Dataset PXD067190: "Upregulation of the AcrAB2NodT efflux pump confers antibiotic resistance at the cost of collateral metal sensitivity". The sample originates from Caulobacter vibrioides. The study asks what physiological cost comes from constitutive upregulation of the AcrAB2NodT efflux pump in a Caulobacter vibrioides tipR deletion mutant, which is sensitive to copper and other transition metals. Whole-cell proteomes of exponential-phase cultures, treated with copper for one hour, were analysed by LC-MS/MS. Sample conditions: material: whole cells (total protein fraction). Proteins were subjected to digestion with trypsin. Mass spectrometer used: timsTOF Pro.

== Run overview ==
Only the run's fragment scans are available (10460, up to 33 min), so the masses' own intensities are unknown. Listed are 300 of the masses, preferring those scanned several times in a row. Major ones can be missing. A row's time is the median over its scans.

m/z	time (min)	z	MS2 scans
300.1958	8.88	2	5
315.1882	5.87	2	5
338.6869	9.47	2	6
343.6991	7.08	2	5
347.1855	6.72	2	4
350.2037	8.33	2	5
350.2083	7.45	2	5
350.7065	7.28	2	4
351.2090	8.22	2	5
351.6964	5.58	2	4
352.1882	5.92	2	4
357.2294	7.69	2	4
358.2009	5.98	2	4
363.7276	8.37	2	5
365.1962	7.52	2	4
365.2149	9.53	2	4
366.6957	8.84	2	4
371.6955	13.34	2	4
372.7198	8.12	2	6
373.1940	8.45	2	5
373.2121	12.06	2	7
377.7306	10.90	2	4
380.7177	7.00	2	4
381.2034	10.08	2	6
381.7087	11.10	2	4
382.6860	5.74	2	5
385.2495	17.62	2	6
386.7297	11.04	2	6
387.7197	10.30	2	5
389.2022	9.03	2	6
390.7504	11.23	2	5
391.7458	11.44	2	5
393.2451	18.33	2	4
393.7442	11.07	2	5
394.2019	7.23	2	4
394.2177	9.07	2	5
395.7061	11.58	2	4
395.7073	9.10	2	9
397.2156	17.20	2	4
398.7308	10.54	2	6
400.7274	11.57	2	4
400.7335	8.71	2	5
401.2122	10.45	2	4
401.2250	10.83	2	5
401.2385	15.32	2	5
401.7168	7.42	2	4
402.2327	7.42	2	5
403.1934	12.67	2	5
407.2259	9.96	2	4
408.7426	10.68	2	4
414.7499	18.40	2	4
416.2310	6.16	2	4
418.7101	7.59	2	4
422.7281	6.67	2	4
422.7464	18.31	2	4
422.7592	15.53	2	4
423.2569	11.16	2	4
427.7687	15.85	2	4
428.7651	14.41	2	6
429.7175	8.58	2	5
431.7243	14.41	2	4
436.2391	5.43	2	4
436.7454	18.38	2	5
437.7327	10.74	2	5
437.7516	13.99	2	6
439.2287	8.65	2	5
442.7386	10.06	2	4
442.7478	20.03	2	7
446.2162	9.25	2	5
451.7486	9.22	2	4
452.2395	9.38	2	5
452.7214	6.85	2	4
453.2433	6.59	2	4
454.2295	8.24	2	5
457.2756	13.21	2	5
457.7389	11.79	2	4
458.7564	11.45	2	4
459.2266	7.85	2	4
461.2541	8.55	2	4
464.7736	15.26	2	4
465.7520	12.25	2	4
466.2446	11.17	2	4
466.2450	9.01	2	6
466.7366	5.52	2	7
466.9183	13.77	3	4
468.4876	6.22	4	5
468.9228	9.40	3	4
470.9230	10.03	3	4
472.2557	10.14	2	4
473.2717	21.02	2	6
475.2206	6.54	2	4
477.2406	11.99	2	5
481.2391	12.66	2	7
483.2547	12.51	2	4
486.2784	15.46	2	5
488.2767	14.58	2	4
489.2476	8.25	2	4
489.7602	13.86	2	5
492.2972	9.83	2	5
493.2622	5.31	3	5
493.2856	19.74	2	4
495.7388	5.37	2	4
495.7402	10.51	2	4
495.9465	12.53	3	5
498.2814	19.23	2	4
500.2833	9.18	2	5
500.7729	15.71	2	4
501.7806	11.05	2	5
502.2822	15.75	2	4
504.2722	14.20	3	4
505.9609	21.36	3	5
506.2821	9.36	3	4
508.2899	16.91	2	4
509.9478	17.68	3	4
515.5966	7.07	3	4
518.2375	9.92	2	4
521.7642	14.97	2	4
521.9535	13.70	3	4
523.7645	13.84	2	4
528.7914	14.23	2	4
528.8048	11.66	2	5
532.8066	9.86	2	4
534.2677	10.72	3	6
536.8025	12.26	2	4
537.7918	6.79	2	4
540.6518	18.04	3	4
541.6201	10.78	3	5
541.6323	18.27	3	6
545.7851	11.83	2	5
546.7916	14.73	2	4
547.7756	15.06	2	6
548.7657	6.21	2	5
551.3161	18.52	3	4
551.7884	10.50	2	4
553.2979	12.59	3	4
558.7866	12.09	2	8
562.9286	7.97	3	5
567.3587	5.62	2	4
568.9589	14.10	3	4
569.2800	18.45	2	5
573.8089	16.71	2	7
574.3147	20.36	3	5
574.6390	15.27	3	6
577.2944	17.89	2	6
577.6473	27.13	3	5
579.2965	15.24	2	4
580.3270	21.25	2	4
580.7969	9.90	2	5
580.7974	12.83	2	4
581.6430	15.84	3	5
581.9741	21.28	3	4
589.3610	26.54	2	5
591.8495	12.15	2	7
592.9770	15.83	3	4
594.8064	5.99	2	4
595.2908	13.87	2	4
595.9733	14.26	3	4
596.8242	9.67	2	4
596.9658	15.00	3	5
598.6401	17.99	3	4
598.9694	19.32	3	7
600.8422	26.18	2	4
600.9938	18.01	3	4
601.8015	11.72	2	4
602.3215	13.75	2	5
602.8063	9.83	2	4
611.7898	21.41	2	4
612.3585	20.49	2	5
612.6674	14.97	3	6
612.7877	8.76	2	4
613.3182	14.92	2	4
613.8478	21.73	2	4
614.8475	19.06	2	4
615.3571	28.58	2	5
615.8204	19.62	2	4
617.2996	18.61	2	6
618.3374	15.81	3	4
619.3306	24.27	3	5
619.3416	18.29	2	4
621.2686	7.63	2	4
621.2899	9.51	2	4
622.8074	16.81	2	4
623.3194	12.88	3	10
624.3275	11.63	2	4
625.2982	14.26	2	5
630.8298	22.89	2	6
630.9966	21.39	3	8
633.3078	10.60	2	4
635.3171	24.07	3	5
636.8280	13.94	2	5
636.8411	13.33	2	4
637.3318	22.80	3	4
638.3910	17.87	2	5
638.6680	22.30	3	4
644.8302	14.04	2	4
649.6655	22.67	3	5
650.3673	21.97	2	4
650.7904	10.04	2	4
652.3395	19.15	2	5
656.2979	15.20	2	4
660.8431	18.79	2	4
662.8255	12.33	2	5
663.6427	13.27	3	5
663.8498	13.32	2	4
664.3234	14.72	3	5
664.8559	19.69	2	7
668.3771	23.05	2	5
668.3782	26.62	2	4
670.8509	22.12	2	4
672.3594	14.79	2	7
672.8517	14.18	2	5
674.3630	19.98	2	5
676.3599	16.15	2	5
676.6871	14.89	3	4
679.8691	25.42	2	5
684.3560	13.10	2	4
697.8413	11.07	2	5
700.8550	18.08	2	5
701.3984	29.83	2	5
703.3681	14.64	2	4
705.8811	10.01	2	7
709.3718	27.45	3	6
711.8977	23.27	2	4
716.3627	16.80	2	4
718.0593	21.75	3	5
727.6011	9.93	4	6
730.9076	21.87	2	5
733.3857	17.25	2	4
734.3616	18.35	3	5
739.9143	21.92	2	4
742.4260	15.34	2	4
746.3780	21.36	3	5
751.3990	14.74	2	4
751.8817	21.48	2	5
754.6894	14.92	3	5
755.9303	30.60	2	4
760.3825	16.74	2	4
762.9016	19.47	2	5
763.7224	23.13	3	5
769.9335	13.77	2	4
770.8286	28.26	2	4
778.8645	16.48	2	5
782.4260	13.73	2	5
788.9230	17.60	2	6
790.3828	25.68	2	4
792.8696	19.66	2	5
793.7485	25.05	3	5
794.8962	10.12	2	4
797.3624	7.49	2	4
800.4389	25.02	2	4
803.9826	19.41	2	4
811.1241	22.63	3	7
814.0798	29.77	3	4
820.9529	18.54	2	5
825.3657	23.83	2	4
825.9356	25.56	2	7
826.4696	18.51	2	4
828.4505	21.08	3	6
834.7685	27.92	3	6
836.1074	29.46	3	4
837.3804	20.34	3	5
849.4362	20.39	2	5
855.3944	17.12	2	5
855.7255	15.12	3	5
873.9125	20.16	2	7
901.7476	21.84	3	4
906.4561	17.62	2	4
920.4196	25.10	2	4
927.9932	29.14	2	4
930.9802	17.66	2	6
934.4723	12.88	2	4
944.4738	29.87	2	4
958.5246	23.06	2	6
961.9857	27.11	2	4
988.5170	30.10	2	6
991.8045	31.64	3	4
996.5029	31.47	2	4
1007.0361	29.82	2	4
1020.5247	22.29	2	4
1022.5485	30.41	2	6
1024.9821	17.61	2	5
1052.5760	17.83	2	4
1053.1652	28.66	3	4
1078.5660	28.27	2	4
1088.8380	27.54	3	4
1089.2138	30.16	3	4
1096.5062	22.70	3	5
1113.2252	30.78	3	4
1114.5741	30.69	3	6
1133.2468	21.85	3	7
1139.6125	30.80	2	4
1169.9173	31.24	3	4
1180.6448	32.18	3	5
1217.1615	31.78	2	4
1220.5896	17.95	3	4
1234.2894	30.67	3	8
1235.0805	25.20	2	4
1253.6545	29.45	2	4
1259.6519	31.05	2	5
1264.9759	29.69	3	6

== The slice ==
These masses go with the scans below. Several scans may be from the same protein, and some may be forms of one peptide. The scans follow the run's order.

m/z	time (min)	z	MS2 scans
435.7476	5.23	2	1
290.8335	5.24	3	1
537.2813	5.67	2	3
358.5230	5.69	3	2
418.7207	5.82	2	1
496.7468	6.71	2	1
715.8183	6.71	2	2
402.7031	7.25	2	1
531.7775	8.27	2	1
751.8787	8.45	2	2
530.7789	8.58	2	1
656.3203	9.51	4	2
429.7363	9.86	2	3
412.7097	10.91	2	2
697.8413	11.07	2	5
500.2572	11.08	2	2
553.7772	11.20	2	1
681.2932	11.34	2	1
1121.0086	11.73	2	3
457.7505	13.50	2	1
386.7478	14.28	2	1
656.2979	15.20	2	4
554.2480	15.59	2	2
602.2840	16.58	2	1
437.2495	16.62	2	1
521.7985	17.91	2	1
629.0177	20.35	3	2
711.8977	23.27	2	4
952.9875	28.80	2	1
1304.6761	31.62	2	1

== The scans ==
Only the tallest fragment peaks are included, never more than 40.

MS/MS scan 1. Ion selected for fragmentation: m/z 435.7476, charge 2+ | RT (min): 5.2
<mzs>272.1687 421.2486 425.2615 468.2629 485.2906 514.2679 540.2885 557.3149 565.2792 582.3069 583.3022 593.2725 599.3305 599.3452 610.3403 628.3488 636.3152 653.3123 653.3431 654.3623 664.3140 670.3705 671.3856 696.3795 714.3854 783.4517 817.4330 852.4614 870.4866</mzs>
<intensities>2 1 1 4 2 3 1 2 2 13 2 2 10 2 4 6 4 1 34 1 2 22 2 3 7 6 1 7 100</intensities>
Likeliest peptide: SLANGRPR [0.99]
Annotated peaks: y2+ = 272.1687, y4-NH3+ = 468.2629, y4+ = 485.2906, b6-NH3+ = 582.3069, b6+ = 599.3305, y6-NH3+ = 653.3431, y6+ = 670.3705, b7+ = 696.3795, y7+ = 783.4517, precursor+ = 870.4866

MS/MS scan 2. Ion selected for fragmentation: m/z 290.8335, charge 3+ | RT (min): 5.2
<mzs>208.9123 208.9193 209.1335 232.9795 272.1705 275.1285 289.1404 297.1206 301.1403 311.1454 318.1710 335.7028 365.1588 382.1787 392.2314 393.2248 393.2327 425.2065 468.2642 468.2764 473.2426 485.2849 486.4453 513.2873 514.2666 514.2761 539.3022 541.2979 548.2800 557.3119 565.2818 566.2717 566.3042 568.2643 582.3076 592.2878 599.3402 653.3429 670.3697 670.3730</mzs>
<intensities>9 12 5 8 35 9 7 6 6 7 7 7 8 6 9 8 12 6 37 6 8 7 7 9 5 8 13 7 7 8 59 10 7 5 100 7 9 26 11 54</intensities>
Likeliest peptide: SLANGRPR [0.99]
Annotated peaks: y2+ = 272.1705, y7++ = 392.2314, y4-NH3+ = 468.2642, y5+ = 599.3402, y6-NH3+ = 653.3429, y6+ = 670.3730

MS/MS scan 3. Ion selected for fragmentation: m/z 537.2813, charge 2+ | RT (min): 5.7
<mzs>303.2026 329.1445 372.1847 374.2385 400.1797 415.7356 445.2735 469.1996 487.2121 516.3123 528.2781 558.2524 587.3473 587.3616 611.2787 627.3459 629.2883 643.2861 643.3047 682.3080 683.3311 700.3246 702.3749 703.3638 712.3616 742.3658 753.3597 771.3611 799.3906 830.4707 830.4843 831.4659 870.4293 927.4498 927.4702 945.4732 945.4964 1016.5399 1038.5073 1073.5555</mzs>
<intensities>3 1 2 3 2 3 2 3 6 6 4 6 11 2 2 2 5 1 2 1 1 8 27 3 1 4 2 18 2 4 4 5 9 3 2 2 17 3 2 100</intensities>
Likeliest peptide: GADKDAAAAVGK [0.99]
Annotated peaks: y3+ = 303.2026, internal DAAA = 329.1445, b4+ = 372.1847, y4+ = 374.2385, y9++ = 415.7356, y5+ = 445.2735, b5-H2O+ = 469.1996, b5+ = 487.2121, y6+ = 516.3123, precursor-H2O++ = 528.2781, b6+ = 558.2524, y7+ = 587.3473, b7-H2O+ = 611.2787, b7+ = 629.2883, b8-H2O+ = 682.3080, b8+ = 700.3246, y8+ = 702.3749, b9+ = 771.3611, y9+ = 830.4707, b10+ = 870.4293, b11+ = 927.4498, y10+ = 945.4964, y11+ = 1016.5399, precursor+ = 1073.5555

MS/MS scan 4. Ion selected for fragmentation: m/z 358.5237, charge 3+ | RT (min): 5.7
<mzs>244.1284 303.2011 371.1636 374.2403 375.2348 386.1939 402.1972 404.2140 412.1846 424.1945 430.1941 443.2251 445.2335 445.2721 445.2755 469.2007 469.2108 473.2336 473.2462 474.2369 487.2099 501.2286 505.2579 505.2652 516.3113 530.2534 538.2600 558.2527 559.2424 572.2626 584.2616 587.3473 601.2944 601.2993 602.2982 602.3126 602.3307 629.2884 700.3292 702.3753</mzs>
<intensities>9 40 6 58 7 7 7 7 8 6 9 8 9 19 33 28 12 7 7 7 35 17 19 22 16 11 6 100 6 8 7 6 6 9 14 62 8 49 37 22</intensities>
The same neutral mass as scan 3, at another charge and at about the same time. Shared peaks include that scan's b7+, b8+, y3+, y4+, y5+, y6+, y7+ and y8+.
Likeliest peptide: GADKDAAAAVGK [0.99]
Annotated peaks: internal DK = 244.1284, y3+ = 303.2011, y4+ = 374.2403, internal ADKD = 430.1941, y5+ = 445.2755, b5-H2O+ = 469.2007, y10++ = 473.2462, b5+ = 487.2099, y6+ = 516.3113, a6+ = 530.2534, b6+ = 558.2527, y7+ = 587.3473, a7+ = 601.2944, b7+ = 629.2884, b8+ = 700.3292, y8+ = 702.3753

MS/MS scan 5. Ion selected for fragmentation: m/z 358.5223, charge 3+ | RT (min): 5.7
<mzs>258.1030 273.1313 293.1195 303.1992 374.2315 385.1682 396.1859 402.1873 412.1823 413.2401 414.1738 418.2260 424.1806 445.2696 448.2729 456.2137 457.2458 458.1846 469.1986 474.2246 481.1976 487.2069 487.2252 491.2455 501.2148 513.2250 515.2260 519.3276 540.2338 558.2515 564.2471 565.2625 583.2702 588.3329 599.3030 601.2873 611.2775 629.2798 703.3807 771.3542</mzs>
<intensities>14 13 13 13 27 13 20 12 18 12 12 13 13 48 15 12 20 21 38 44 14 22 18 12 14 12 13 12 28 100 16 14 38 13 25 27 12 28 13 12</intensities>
The same neutral mass as scan 3, at another charge and at about the same time. The peaks in common include scan 3's b5+, b6+, b7+, b9+, y3+, y4+ and y5+.
Likeliest peptide: GADKDAAAAVGK [0.90]
Annotated peaks: internal DAA = 258.1030, y3+ = 303.1992, y4+ = 374.2315, y5+ = 445.2696, b5-H2O+ = 469.1986, b5+ = 487.2069, b6-H2O+ = 540.2338, b6+ = 558.2515, a7+ = 601.2873, b7-H2O+ = 611.2775, b7+ = 629.2798, b9+ = 771.3542

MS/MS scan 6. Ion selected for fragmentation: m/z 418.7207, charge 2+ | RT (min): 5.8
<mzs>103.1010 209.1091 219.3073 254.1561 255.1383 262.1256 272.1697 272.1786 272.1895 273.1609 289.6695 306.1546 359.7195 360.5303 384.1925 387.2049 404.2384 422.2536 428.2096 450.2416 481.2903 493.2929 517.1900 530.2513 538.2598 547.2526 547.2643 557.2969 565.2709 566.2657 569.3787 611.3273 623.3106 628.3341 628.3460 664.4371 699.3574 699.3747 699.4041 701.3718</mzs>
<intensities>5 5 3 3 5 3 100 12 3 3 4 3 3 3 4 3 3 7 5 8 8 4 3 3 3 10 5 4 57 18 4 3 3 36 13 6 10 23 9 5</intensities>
Likeliest peptide: HAAGLDPR [0.98]
Annotated peaks: b3-H2O+ = 262.1256, y2+ = 272.1697, y6-NH3++ = 306.1546, y3+ = 387.2049, b5+ = 450.2416, b6-H2O+ = 547.2643, y5+ = 557.2969, b6+ = 565.2709, y6+ = 628.3460, y7+ = 699.3747

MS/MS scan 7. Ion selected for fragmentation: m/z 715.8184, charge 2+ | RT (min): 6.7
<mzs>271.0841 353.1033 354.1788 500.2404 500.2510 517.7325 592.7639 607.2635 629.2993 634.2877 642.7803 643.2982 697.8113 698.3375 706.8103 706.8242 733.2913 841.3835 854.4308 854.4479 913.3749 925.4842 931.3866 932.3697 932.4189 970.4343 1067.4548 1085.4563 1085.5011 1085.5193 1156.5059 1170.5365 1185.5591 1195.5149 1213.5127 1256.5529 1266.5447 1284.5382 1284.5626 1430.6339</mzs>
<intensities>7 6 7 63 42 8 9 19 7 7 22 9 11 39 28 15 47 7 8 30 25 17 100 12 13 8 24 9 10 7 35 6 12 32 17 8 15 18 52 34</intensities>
Likeliest peptide: no confident match

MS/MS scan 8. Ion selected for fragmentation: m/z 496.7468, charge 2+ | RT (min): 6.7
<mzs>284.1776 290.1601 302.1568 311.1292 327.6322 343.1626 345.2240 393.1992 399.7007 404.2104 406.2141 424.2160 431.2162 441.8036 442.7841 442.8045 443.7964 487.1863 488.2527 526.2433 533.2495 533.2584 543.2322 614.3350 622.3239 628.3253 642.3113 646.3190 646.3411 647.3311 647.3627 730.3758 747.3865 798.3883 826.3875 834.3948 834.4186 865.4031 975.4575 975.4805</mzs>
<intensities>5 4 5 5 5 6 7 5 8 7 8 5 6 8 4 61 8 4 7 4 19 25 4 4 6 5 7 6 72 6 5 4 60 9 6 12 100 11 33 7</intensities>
Likeliest peptide: SASTLEAEGK [0.99]
Annotated peaks: y4+ = 404.2104, internal STLE = 431.2162, y5+ = 533.2584, y6-H2O+ = 628.3253, b7-H2O+ = 642.3113, y6+ = 646.3411, y7+ = 747.3865, y8+ = 834.4186

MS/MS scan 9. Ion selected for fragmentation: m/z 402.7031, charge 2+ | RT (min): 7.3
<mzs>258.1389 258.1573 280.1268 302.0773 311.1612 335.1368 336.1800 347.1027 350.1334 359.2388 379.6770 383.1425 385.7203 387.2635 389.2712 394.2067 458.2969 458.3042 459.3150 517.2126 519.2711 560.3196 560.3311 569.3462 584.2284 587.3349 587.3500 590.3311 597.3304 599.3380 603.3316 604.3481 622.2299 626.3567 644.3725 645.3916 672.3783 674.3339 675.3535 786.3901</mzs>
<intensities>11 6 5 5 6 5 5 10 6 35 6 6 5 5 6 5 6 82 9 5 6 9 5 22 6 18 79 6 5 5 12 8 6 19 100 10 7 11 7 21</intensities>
Likeliest peptide: C(+57.02)GEVIAR [0.99]
Annotated peaks: b3+ = 347.1027, y3+ = 359.2388, y4+ = 458.3042, y5-H2O+ = 569.3462, y5+ = 587.3500, y6-H2O+ = 626.3567, y6+ = 644.3725

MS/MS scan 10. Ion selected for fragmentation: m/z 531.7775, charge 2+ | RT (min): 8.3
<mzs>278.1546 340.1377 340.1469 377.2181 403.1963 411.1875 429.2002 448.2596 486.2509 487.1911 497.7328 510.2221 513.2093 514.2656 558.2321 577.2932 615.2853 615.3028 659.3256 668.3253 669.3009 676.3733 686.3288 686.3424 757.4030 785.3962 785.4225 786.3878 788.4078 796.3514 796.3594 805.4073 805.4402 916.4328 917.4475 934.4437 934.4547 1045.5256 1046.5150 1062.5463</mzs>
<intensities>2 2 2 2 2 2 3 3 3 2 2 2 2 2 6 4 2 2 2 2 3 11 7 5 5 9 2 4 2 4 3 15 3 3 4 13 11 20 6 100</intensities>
Likeliest peptide: KEEVEAVMK [0.99]
Annotated peaks: y2+ = 278.1546, y3+ = 377.2181, y4+ = 448.2596, b4+ = 486.2509, y5+ = 577.2932, b5+ = 615.3028, y6-NH3+ = 659.3256, b6-H2O+ = 668.3253, b6-NH3+ = 669.3009, y6+ = 676.3733, b6+ = 686.3288, a7+ = 757.4030, b7+ = 785.3962, y7+ = 805.4073, b8+ = 916.4328, y8+ = 934.4547, precursor+ = 1062.5463

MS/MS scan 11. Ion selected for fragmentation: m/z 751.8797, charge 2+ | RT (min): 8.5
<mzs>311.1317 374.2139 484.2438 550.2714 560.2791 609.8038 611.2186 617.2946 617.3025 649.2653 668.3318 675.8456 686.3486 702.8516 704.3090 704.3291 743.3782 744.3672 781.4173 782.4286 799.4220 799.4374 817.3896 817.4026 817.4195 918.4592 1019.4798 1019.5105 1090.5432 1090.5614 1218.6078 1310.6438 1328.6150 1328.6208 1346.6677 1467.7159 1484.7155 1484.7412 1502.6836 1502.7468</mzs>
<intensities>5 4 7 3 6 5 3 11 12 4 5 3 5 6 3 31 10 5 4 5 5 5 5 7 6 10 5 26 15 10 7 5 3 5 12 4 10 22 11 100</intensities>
Likeliest peptide: VGQQATTLSGGEAQR [0.99]
Annotated peaks: y3+ = 374.2139, b5+ = 484.2438, y5+ = 560.2791, y12++ = 609.8038, y6+ = 617.3025, b7-H2O+ = 668.3318, b7+ = 686.3486, y7+ = 704.3291, precursor-NH3++ = 743.3782, b8-H2O+ = 781.4173, b8+ = 799.4374, y8+ = 817.4195, y9+ = 918.4592, y10+ = 1019.5105, y11+ = 1090.5432, y12+ = 1218.6078, b14-H2O+ = 1310.6438, b14+ = 1328.6208, y13+ = 1346.6677, precursor+ = 1502.7468

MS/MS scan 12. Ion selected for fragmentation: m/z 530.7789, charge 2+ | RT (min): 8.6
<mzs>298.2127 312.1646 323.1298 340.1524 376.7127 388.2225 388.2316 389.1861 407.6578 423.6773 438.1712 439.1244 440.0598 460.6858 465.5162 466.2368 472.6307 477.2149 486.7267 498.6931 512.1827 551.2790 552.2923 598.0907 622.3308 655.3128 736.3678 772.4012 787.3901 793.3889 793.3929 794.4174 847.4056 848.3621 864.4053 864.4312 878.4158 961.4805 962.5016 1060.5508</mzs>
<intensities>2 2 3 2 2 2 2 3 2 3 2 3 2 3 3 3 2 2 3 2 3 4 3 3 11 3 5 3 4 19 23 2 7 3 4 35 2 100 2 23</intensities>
Likeliest peptide: VPAGNAYVNR [0.99]
Annotated peaks: y3+ = 388.2316, y5+ = 622.3308, b7-H2O+ = 655.3128, y6+ = 736.3678, b8+ = 772.4012, y7+ = 793.3929, y8-NH3+ = 847.4056, y8+ = 864.4312, y9+ = 961.4805, precursor+ = 1060.5508

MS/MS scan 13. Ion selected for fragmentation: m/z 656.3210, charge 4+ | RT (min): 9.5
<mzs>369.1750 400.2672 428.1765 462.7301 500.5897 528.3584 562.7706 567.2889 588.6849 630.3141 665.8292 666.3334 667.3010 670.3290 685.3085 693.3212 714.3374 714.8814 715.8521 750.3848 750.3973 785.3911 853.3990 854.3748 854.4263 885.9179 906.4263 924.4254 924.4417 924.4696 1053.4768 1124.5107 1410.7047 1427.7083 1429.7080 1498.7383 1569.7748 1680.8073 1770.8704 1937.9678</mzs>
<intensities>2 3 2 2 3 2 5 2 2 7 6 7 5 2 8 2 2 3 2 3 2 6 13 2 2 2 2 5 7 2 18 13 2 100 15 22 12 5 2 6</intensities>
Likeliest peptide: APEAASSAPAAEAAPASDDGEEVKKPR [0.90]
Annotated peaks: b4+ = 369.1750, y3+ = 400.2672, y4+ = 528.3584, y11++ = 630.3141, y12++ = 665.8292, y12++ 13C = 666.3334, b8-H2O+ = 667.3010, y20+++ = 670.3290, b8+ = 685.3085, y15++ = 785.3911, b10+ = 853.3990, b11-H2O+ = 906.4263, b11+ = 924.4417, b12+ = 1053.4768, b13+ = 1124.5107, y13+ = 1427.7083, y14+ = 1498.7383, y15+ = 1569.7748, y16-H2O+ = 1680.8073, y19+ = 1937.9678

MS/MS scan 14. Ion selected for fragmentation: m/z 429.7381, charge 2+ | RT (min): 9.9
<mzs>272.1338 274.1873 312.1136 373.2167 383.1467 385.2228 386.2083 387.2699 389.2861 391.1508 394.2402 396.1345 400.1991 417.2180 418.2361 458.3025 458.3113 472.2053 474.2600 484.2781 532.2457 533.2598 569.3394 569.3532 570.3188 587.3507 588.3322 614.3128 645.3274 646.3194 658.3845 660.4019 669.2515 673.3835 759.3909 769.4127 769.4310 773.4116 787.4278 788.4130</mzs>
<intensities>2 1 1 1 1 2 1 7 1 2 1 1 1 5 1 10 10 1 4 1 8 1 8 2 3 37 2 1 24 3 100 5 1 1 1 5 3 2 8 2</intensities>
Likeliest peptide: AEAEALVR [0.99]
Annotated peaks: y2+ = 274.1873, y3+ = 387.2699, y4+ = 458.3113, b5+ = 472.2053, y5-H2O+ = 569.3394, y5-NH3+ = 570.3188, y5+ = 587.3507, y6+ = 658.3845, y7-H2O+ = 769.4127, y7+ = 787.4278

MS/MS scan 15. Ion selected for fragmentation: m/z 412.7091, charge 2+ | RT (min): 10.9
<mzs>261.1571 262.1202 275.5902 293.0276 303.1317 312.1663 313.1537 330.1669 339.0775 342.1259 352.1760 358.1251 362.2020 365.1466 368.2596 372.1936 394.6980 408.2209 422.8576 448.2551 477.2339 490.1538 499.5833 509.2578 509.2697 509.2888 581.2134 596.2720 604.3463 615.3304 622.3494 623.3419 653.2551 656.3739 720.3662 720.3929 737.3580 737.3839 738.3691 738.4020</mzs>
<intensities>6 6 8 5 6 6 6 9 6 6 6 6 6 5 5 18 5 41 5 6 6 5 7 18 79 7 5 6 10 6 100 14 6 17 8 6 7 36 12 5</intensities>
Likeliest peptide: SDLTFNK [0.99]
Annotated peaks: y2+ = 261.1571, internal DLT = 330.1669, y3+ = 408.2209, internal DLTF = 477.2339, y4+ = 509.2697, y5-H2O+ = 604.3463, y5+ = 622.3494, y6-NH3+ = 720.3662, y6+ = 737.3839

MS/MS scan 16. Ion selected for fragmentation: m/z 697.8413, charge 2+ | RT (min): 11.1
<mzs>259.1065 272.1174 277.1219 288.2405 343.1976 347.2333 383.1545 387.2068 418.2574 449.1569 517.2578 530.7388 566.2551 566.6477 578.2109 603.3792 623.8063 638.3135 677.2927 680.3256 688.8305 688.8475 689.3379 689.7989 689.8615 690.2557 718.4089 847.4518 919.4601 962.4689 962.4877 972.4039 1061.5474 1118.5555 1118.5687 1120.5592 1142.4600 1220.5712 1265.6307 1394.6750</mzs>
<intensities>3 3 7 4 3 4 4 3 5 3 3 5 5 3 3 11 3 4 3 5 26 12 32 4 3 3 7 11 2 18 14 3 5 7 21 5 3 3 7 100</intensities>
Likeliest peptide: no confident match

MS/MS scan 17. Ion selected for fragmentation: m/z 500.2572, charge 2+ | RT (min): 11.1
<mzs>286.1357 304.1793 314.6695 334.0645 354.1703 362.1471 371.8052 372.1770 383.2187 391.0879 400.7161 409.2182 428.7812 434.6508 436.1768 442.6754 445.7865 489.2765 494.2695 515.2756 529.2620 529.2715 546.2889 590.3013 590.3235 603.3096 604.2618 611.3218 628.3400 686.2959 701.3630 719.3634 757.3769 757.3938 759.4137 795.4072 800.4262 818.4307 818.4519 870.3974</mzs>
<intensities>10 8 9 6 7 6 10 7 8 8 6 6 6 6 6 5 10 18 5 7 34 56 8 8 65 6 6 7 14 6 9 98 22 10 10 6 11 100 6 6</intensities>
Likeliest peptide: EIEVPEQR [0.90]
Annotated peaks: y5++ = 314.6695, b3-H2O+ = 354.1703, b3+ = 372.1770, y4+ = 529.2715, y5-NH3+ = 611.3218, y5+ = 628.3400, y6+ = 757.3769

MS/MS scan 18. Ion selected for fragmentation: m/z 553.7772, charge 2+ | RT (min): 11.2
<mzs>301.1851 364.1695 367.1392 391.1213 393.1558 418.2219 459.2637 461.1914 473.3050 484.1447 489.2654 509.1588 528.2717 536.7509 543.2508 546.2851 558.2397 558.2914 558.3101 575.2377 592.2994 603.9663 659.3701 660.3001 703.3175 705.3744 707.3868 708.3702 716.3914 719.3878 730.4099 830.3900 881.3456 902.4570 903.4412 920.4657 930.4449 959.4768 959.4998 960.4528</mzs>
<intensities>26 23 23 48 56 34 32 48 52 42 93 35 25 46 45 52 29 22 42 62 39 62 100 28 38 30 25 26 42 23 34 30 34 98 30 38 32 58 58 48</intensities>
Likeliest peptide: FGGEGLSGTGPK [0.99]
Annotated peaks: y3+ = 301.1851, y6-H2O+ = 528.2717, b6-H2O+ = 543.2508, y6+ = 546.2851, y7+ = 659.3701, y8+ = 716.3914, y10+ = 902.4570, y11+ = 959.4768, b11+ = 960.4528

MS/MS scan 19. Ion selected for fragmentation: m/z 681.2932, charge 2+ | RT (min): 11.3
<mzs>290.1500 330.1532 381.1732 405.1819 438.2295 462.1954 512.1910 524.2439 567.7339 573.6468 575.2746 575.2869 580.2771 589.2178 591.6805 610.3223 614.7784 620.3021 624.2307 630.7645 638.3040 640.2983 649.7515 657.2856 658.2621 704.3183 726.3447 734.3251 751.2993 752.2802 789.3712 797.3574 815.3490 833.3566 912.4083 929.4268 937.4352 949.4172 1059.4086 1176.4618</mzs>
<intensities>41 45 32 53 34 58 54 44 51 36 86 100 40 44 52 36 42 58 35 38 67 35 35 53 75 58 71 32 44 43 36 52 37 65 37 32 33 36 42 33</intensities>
Likeliest peptide: GLDENEELGDRD [0.99]
Annotated peaks: y2+ = 290.1500, y4+ = 462.1954, b5-NH3+ = 512.1910, y5+ = 575.2746, b11++ = 614.7784, b6+ = 658.2621, y6+ = 704.3183, y7-H2O+ = 815.3490, y7+ = 833.3566, y9-NH3+ = 1059.4086

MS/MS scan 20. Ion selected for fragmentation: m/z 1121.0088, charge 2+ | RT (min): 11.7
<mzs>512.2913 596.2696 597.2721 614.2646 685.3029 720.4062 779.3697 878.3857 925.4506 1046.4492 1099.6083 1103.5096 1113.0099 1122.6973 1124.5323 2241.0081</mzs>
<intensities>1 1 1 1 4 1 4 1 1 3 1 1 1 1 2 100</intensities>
Compared with scan 13, this peptide measures about 381.25 Da lighter. The peaks in common include that scan's b8+ and b13+. Moved by the same mass: that scan's y13+ to 1046.4492 (y10+ here).
Likeliest peptide: APEAASSAPAAEAAPASDDGEEVK [0.60]; or something else [0.40]
Annotated peaks: b7-H2O+ = 596.2696, b8+ = 685.3029, y8+ = 878.3857, y10+ = 1046.4492, b13+ = 1124.5323, precursor+ = 2241.0081

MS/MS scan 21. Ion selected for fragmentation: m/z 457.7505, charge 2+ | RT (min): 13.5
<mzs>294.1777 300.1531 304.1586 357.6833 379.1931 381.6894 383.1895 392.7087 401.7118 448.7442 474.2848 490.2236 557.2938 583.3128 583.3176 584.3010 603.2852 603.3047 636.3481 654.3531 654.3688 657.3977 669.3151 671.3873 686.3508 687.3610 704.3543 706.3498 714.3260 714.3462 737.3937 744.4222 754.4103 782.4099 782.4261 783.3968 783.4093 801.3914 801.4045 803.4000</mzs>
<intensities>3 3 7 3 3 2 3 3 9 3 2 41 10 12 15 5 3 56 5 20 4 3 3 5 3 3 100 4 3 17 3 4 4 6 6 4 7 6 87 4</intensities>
Likeliest peptide: LPTLGEER [0.99]
Annotated peaks: b3-H2O+ = 294.1777, internal LGE = 300.1531, y2+ = 304.1586, precursor-H2O++ = 448.7442, y4+ = 490.2236, y5+ = 603.3047, y6-H2O+ = 686.3508, y6+ = 704.3543, y7-H2O+ = 783.3968, y7+ = 801.4045

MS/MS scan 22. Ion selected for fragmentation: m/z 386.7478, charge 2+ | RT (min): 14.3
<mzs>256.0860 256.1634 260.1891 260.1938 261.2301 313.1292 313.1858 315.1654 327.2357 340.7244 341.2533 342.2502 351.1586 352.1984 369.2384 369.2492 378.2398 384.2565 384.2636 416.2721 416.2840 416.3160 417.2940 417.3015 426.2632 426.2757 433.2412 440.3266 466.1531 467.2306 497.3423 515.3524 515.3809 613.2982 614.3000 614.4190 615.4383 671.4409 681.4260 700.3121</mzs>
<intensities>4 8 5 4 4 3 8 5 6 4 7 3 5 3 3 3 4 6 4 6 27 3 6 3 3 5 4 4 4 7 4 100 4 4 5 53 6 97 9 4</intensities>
Likeliest peptide: TGVVGVLK [0.99]
Annotated peaks: internal GVV = 256.1634, y2+ = 260.1938, internal GVVG = 313.1858, y3-H2O+ = 341.2533, internal VGVL = 369.2492, y4+ = 416.2840, y5+ = 515.3524, y6+ = 614.4190, y7+ = 671.4409

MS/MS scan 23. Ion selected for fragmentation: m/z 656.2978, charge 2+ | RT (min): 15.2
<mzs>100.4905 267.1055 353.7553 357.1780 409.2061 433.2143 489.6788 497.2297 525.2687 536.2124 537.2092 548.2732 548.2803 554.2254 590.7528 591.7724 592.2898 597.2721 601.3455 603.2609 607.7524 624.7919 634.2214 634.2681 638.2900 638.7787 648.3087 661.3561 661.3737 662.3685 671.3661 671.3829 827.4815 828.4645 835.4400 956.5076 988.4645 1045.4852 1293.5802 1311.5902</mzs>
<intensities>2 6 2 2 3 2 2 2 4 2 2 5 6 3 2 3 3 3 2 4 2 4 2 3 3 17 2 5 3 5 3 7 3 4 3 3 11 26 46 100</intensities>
Likeliest peptide: EHGPDDLPEFR [0.99]
Annotated peaks: b2+ = 267.1055, y3-H2O+ = 433.2143, b5+ = 536.2124, y4+ = 548.2803, y10++ = 591.7724, y5+ = 661.3737, y8+ = 988.4645, y9+ = 1045.4852, precursor+ = 1311.5902

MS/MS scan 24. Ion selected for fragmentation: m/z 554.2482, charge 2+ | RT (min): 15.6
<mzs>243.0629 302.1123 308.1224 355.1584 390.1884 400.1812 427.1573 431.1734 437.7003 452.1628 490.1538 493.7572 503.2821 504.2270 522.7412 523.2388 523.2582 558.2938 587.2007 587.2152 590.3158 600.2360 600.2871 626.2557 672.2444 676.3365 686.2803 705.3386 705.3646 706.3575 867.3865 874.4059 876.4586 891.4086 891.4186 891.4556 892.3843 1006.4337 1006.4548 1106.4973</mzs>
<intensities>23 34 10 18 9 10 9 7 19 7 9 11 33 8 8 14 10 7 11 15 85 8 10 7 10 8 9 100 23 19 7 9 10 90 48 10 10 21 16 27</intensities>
Likeliest peptide: TDWDSLDAGK [0.99]
Annotated peaks: internal DW = 302.1123, y8-NH3++ = 437.7003, y5+ = 503.2821, b5-H2O+ = 587.2152, y6+ = 590.3158, y7+ = 705.3386, y8-NH3+ = 874.4059, y8+ = 891.4186, y9+ = 1006.4548

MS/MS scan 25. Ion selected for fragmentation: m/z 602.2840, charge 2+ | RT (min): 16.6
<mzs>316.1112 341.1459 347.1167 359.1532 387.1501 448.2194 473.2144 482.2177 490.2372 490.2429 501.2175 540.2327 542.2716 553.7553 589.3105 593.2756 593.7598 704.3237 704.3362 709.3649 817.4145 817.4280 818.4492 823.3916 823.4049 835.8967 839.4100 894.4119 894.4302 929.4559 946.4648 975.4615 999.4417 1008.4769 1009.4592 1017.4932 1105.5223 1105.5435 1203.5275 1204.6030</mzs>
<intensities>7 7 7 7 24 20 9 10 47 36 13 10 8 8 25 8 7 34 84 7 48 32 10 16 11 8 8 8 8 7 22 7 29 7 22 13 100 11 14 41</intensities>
Likeliest peptide: ADAELDVPMSR [0.99]
Annotated peaks: internal DAE = 316.1112, a4+ = 359.1532, b4+ = 387.1501, y4-NH3+ = 473.2144, y4+ = 490.2429, y5+ = 589.3105, precursor-H2O++ = 593.2756, y6+ = 704.3362, y7+ = 817.4280, y8+ = 946.4648, y9+ = 1017.4932

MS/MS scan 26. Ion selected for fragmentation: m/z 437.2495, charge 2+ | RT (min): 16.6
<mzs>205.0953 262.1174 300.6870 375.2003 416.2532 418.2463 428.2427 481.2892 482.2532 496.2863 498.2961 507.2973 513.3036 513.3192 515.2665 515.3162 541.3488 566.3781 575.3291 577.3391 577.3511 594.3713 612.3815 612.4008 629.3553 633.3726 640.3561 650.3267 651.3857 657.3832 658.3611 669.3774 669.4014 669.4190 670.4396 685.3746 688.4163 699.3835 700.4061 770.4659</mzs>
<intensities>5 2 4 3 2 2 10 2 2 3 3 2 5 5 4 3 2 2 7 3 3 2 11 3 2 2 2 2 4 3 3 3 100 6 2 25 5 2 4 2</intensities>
Likeliest peptide: GFGVRPALG [0.98]
Annotated peaks: b2+ = 205.0953, b3+ = 262.1174, precursor-H2O++ = 428.2427, y5-NH3+ = 496.2863, y6+ = 612.3815, a7+ = 657.3832, y7+ = 669.4014, b7+ = 685.3746

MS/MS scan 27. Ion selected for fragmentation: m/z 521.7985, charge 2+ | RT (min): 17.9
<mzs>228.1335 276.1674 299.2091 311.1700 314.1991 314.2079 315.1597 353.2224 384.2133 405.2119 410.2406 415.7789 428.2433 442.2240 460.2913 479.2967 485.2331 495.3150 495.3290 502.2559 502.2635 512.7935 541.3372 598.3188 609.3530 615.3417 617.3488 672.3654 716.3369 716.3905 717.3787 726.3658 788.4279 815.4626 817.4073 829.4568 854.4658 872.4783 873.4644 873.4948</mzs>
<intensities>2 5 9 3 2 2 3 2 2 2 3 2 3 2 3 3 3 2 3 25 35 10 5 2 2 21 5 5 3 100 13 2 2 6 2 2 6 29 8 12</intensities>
Likeliest peptide: GLGVTIPETR [0.99]
Annotated peaks: b3+ = 228.1335, y2+ = 276.1674, internal VTI = 314.2079, y3+ = 405.2119, b5-H2O+ = 410.2406, b5+ = 428.2433, y4-NH3+ = 485.2331, y4+ = 502.2635, precursor-H2O++ = 512.7935, b6+ = 541.3372, y5-NH3+ = 598.3188, y5+ = 615.3417, y6+ = 716.3905, y7+ = 815.4626, y8-H2O+ = 854.4658, y8+ = 872.4783

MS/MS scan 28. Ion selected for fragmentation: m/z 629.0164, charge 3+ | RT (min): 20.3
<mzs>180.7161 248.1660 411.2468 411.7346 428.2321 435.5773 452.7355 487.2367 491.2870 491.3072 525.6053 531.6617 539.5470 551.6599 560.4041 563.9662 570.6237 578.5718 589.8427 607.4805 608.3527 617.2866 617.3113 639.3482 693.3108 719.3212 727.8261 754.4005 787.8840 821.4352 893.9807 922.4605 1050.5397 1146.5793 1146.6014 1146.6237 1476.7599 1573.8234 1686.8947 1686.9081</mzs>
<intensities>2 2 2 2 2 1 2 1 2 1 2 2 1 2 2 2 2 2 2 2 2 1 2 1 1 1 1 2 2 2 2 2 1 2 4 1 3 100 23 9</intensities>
Likeliest peptide: VVIPAMKPGATLTDVGSTK [0.90]
Annotated peaks: internal PAMK = 428.2321, y9-NH3++ = 452.7355, y5+ = 491.2870, b12++ = 589.8427, y12+ = 1146.6014, y15+ = 1476.7599, y16+ = 1573.8234, y17+ = 1686.9081

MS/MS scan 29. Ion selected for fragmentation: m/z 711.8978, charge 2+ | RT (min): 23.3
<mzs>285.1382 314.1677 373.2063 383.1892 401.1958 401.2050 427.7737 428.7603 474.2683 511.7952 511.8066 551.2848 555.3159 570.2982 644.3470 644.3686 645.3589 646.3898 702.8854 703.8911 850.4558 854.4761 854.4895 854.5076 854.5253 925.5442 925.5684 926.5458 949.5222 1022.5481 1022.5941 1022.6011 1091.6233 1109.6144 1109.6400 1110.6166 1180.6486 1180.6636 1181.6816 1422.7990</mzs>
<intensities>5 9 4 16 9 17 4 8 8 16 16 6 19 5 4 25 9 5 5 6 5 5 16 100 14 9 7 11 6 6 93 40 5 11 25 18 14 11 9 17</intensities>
Likeliest peptide: ELASPAPIAVAIDR [0.99]
Annotated peaks: b3+ = 314.1677, a4+ = 373.2063, b4-H2O+ = 383.1892, b4+ = 401.2050, y4+ = 474.2683, y10++ = 511.8066, b6-H2O+ = 551.2848, y11++ = 555.3159, y6+ = 644.3686, precursor-H2O++ = 702.8854, b9+ = 850.4558, y8+ = 854.5076, y9+ = 925.5442, y9+ 13C = 926.5458, b10+ = 949.5222, y10+ = 1022.6011, y11-H2O+ = 1091.6233, y11+ = 1109.6400, y12+ = 1180.6636, precursor+ = 1422.7990

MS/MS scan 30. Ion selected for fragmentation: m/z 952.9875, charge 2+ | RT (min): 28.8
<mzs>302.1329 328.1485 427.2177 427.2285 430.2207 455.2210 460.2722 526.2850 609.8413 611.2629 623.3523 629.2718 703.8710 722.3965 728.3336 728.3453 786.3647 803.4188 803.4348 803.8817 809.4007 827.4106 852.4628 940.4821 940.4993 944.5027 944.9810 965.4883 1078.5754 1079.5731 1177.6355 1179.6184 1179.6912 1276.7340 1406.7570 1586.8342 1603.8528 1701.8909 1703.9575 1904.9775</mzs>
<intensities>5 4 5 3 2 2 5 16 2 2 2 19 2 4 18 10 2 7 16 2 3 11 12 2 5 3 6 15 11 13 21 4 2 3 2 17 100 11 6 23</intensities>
Likeliest peptide: SDVPTEVVINEYVEIAK [0.90]
Annotated peaks: b3+ = 302.1329, internal PTE = 328.1485, internal VPTE = 427.2177, y4+ = 460.2722, internal PTEVV = 526.2850, b6-H2O+ = 611.2629, b6+ = 629.2718, y6+ = 722.3965, b7+ = 728.3453, b8-H2O+ = 809.4007, b8+ = 827.4106, b9+ = 940.4993, y8+ = 965.4883, y9+ = 1078.5754, y9+ 13C = 1079.5731, y10+ = 1177.6355, y11+ = 1276.7340, y14-NH3+ = 1586.8342, y14+ = 1603.8528, precursor+ = 1904.9775

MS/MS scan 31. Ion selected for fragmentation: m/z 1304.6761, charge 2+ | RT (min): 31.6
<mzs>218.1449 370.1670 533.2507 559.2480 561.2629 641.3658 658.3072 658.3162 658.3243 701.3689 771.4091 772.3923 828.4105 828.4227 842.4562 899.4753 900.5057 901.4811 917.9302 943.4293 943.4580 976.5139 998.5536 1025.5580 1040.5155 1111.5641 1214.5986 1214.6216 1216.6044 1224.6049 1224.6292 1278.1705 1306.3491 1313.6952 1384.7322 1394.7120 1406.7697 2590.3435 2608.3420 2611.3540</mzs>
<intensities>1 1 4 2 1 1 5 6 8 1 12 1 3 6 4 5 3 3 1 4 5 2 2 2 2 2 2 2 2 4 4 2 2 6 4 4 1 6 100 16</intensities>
Likeliest peptide: GAMDALVLGDPALAVTDVGPVIDAEAK [0.99]
Annotated peaks: y5+ = 533.2507, b6+ = 559.2480, b7+ = 658.3243, b8+ = 771.4091, b9+ = 828.4227, y8+ = 842.4562, y9+ = 899.4753, b10+ = 943.4580, y10+ = 998.5536, y21++ = 1025.5580, b11+ = 1040.5155, b12+ = 1111.5641, y12+ = 1214.6216, b13+ = 1224.6292, y13+ = 1313.6952, y14+ = 1384.7322, b15+ = 1394.7120, precursor+ = 2608.3420

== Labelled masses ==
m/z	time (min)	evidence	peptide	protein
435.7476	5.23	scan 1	SLANGRPR	rplR
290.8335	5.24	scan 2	SLANGRPR	rplR
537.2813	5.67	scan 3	GADKDAAAAVGK	rplR
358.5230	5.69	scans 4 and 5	GADKDAAAAVGK	rplR
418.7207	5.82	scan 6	HAAGLDPR	Bifunctional protein PutA (Q9AA07)
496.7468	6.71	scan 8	SASTLEAEGK	rplR
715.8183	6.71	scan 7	unlabelled	-
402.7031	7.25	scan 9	C(+57.02)GEVIAR	Bifunctional protein PutA (Q9AA07)
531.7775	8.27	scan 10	KEEVEAVMK	Sugar kinase (A0A290MI83)
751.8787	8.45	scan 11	VGQQATTLSGGEAQR	uvrA
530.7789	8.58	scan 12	VPAGNAYVNR	Bifunctional protein PutA (Q9AA07)
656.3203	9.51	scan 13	APEAASSAPAAEAAPASDDGEEVKKPR	DUF4167 domain-containing protein (Q9A9T6)
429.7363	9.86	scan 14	AEAEALVR	Bifunctional protein PutA (Q9AA07)
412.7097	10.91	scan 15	SDLTFNK	Cytochrome c, membrane-bound (Q9A4A2)
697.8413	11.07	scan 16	unlabelled	-
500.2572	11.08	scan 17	EIEVPEQR	uvrA
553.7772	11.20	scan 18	FGGEGLSGTGPK	Bifunctional protein PutA (Q9AA07)
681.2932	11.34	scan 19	GLDENEELGDRD	rimM
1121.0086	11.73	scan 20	APEAASSAPAAEAAPASDDGEEVK (uncertain)	DUF4167 domain-containing protein (Q9A9T6), if the peptide is right
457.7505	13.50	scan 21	LPTLGEER	lysS
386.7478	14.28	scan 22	TGVVGVLK	Carboxypeptidase (Q9A5J1)
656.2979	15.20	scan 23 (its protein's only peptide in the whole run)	EHGPDDLPEFR	Cobalamin biosynthesis protein CbiG (A0A258CPW0) (rests on one peptide)
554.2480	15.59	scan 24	TDWDSLDAGK	Bifunctional protein PutA (Q9AA07)
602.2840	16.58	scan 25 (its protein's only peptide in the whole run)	ADAELDVPMSR	Transcriptional regulator (A0A290N0U5) (rests on one peptide)
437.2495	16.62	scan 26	GFGVRPALG	Sugar kinase (A0A290MI83)
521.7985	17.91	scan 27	GLGVTIPETR	Chemotaxis protein CheW (Q9AA42)
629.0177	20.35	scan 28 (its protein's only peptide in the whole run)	VVIPAMKPGATLTDVGSTK	prephenate dehydrogenase (A0A290MKY6) (rests on one peptide)
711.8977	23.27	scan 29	ELASPAPIAVAIDR	Amino acid permease family protein (Q9A910)
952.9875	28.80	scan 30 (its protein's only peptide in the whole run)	SDVPTEVVINEYVEIAK	nusB (rests on one peptide)
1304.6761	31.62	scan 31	GAMDALVLGDPALAVTDVGPVIDAEAK	Bifunctional protein PutA (Q9AA07)

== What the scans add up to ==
- Scans 1, 2, 3, 4, 5 and 8: 3 peptides of Large ribosomal subunit protein uL18 (rplR, Q9A8T7). These scans cover residues 22-29 and 54-75 of its 116 residues.
- Scans 6, 9, 12, 14, 18, 24 and 31: 7 peptides of Bifunctional protein PutA (CC_0804, Q9AA07). These scans cover residues 2-11, 38-45, 318-324, 728-735, 845-871, 965-974 and 986-997 of its 1029 residues.
- Scans 10 and 26: 2 peptides of Sugar kinase (CA606_03675, A0A290MI83). These scans cover residues 115-123 and 352-360 of its 368 residues.
- Scans 11 and 17: 2 peptides of UvrABC system protein A (uvrA, A0A290MN15). These scans cover residues 607-614 and 832-846 of its 968 residues.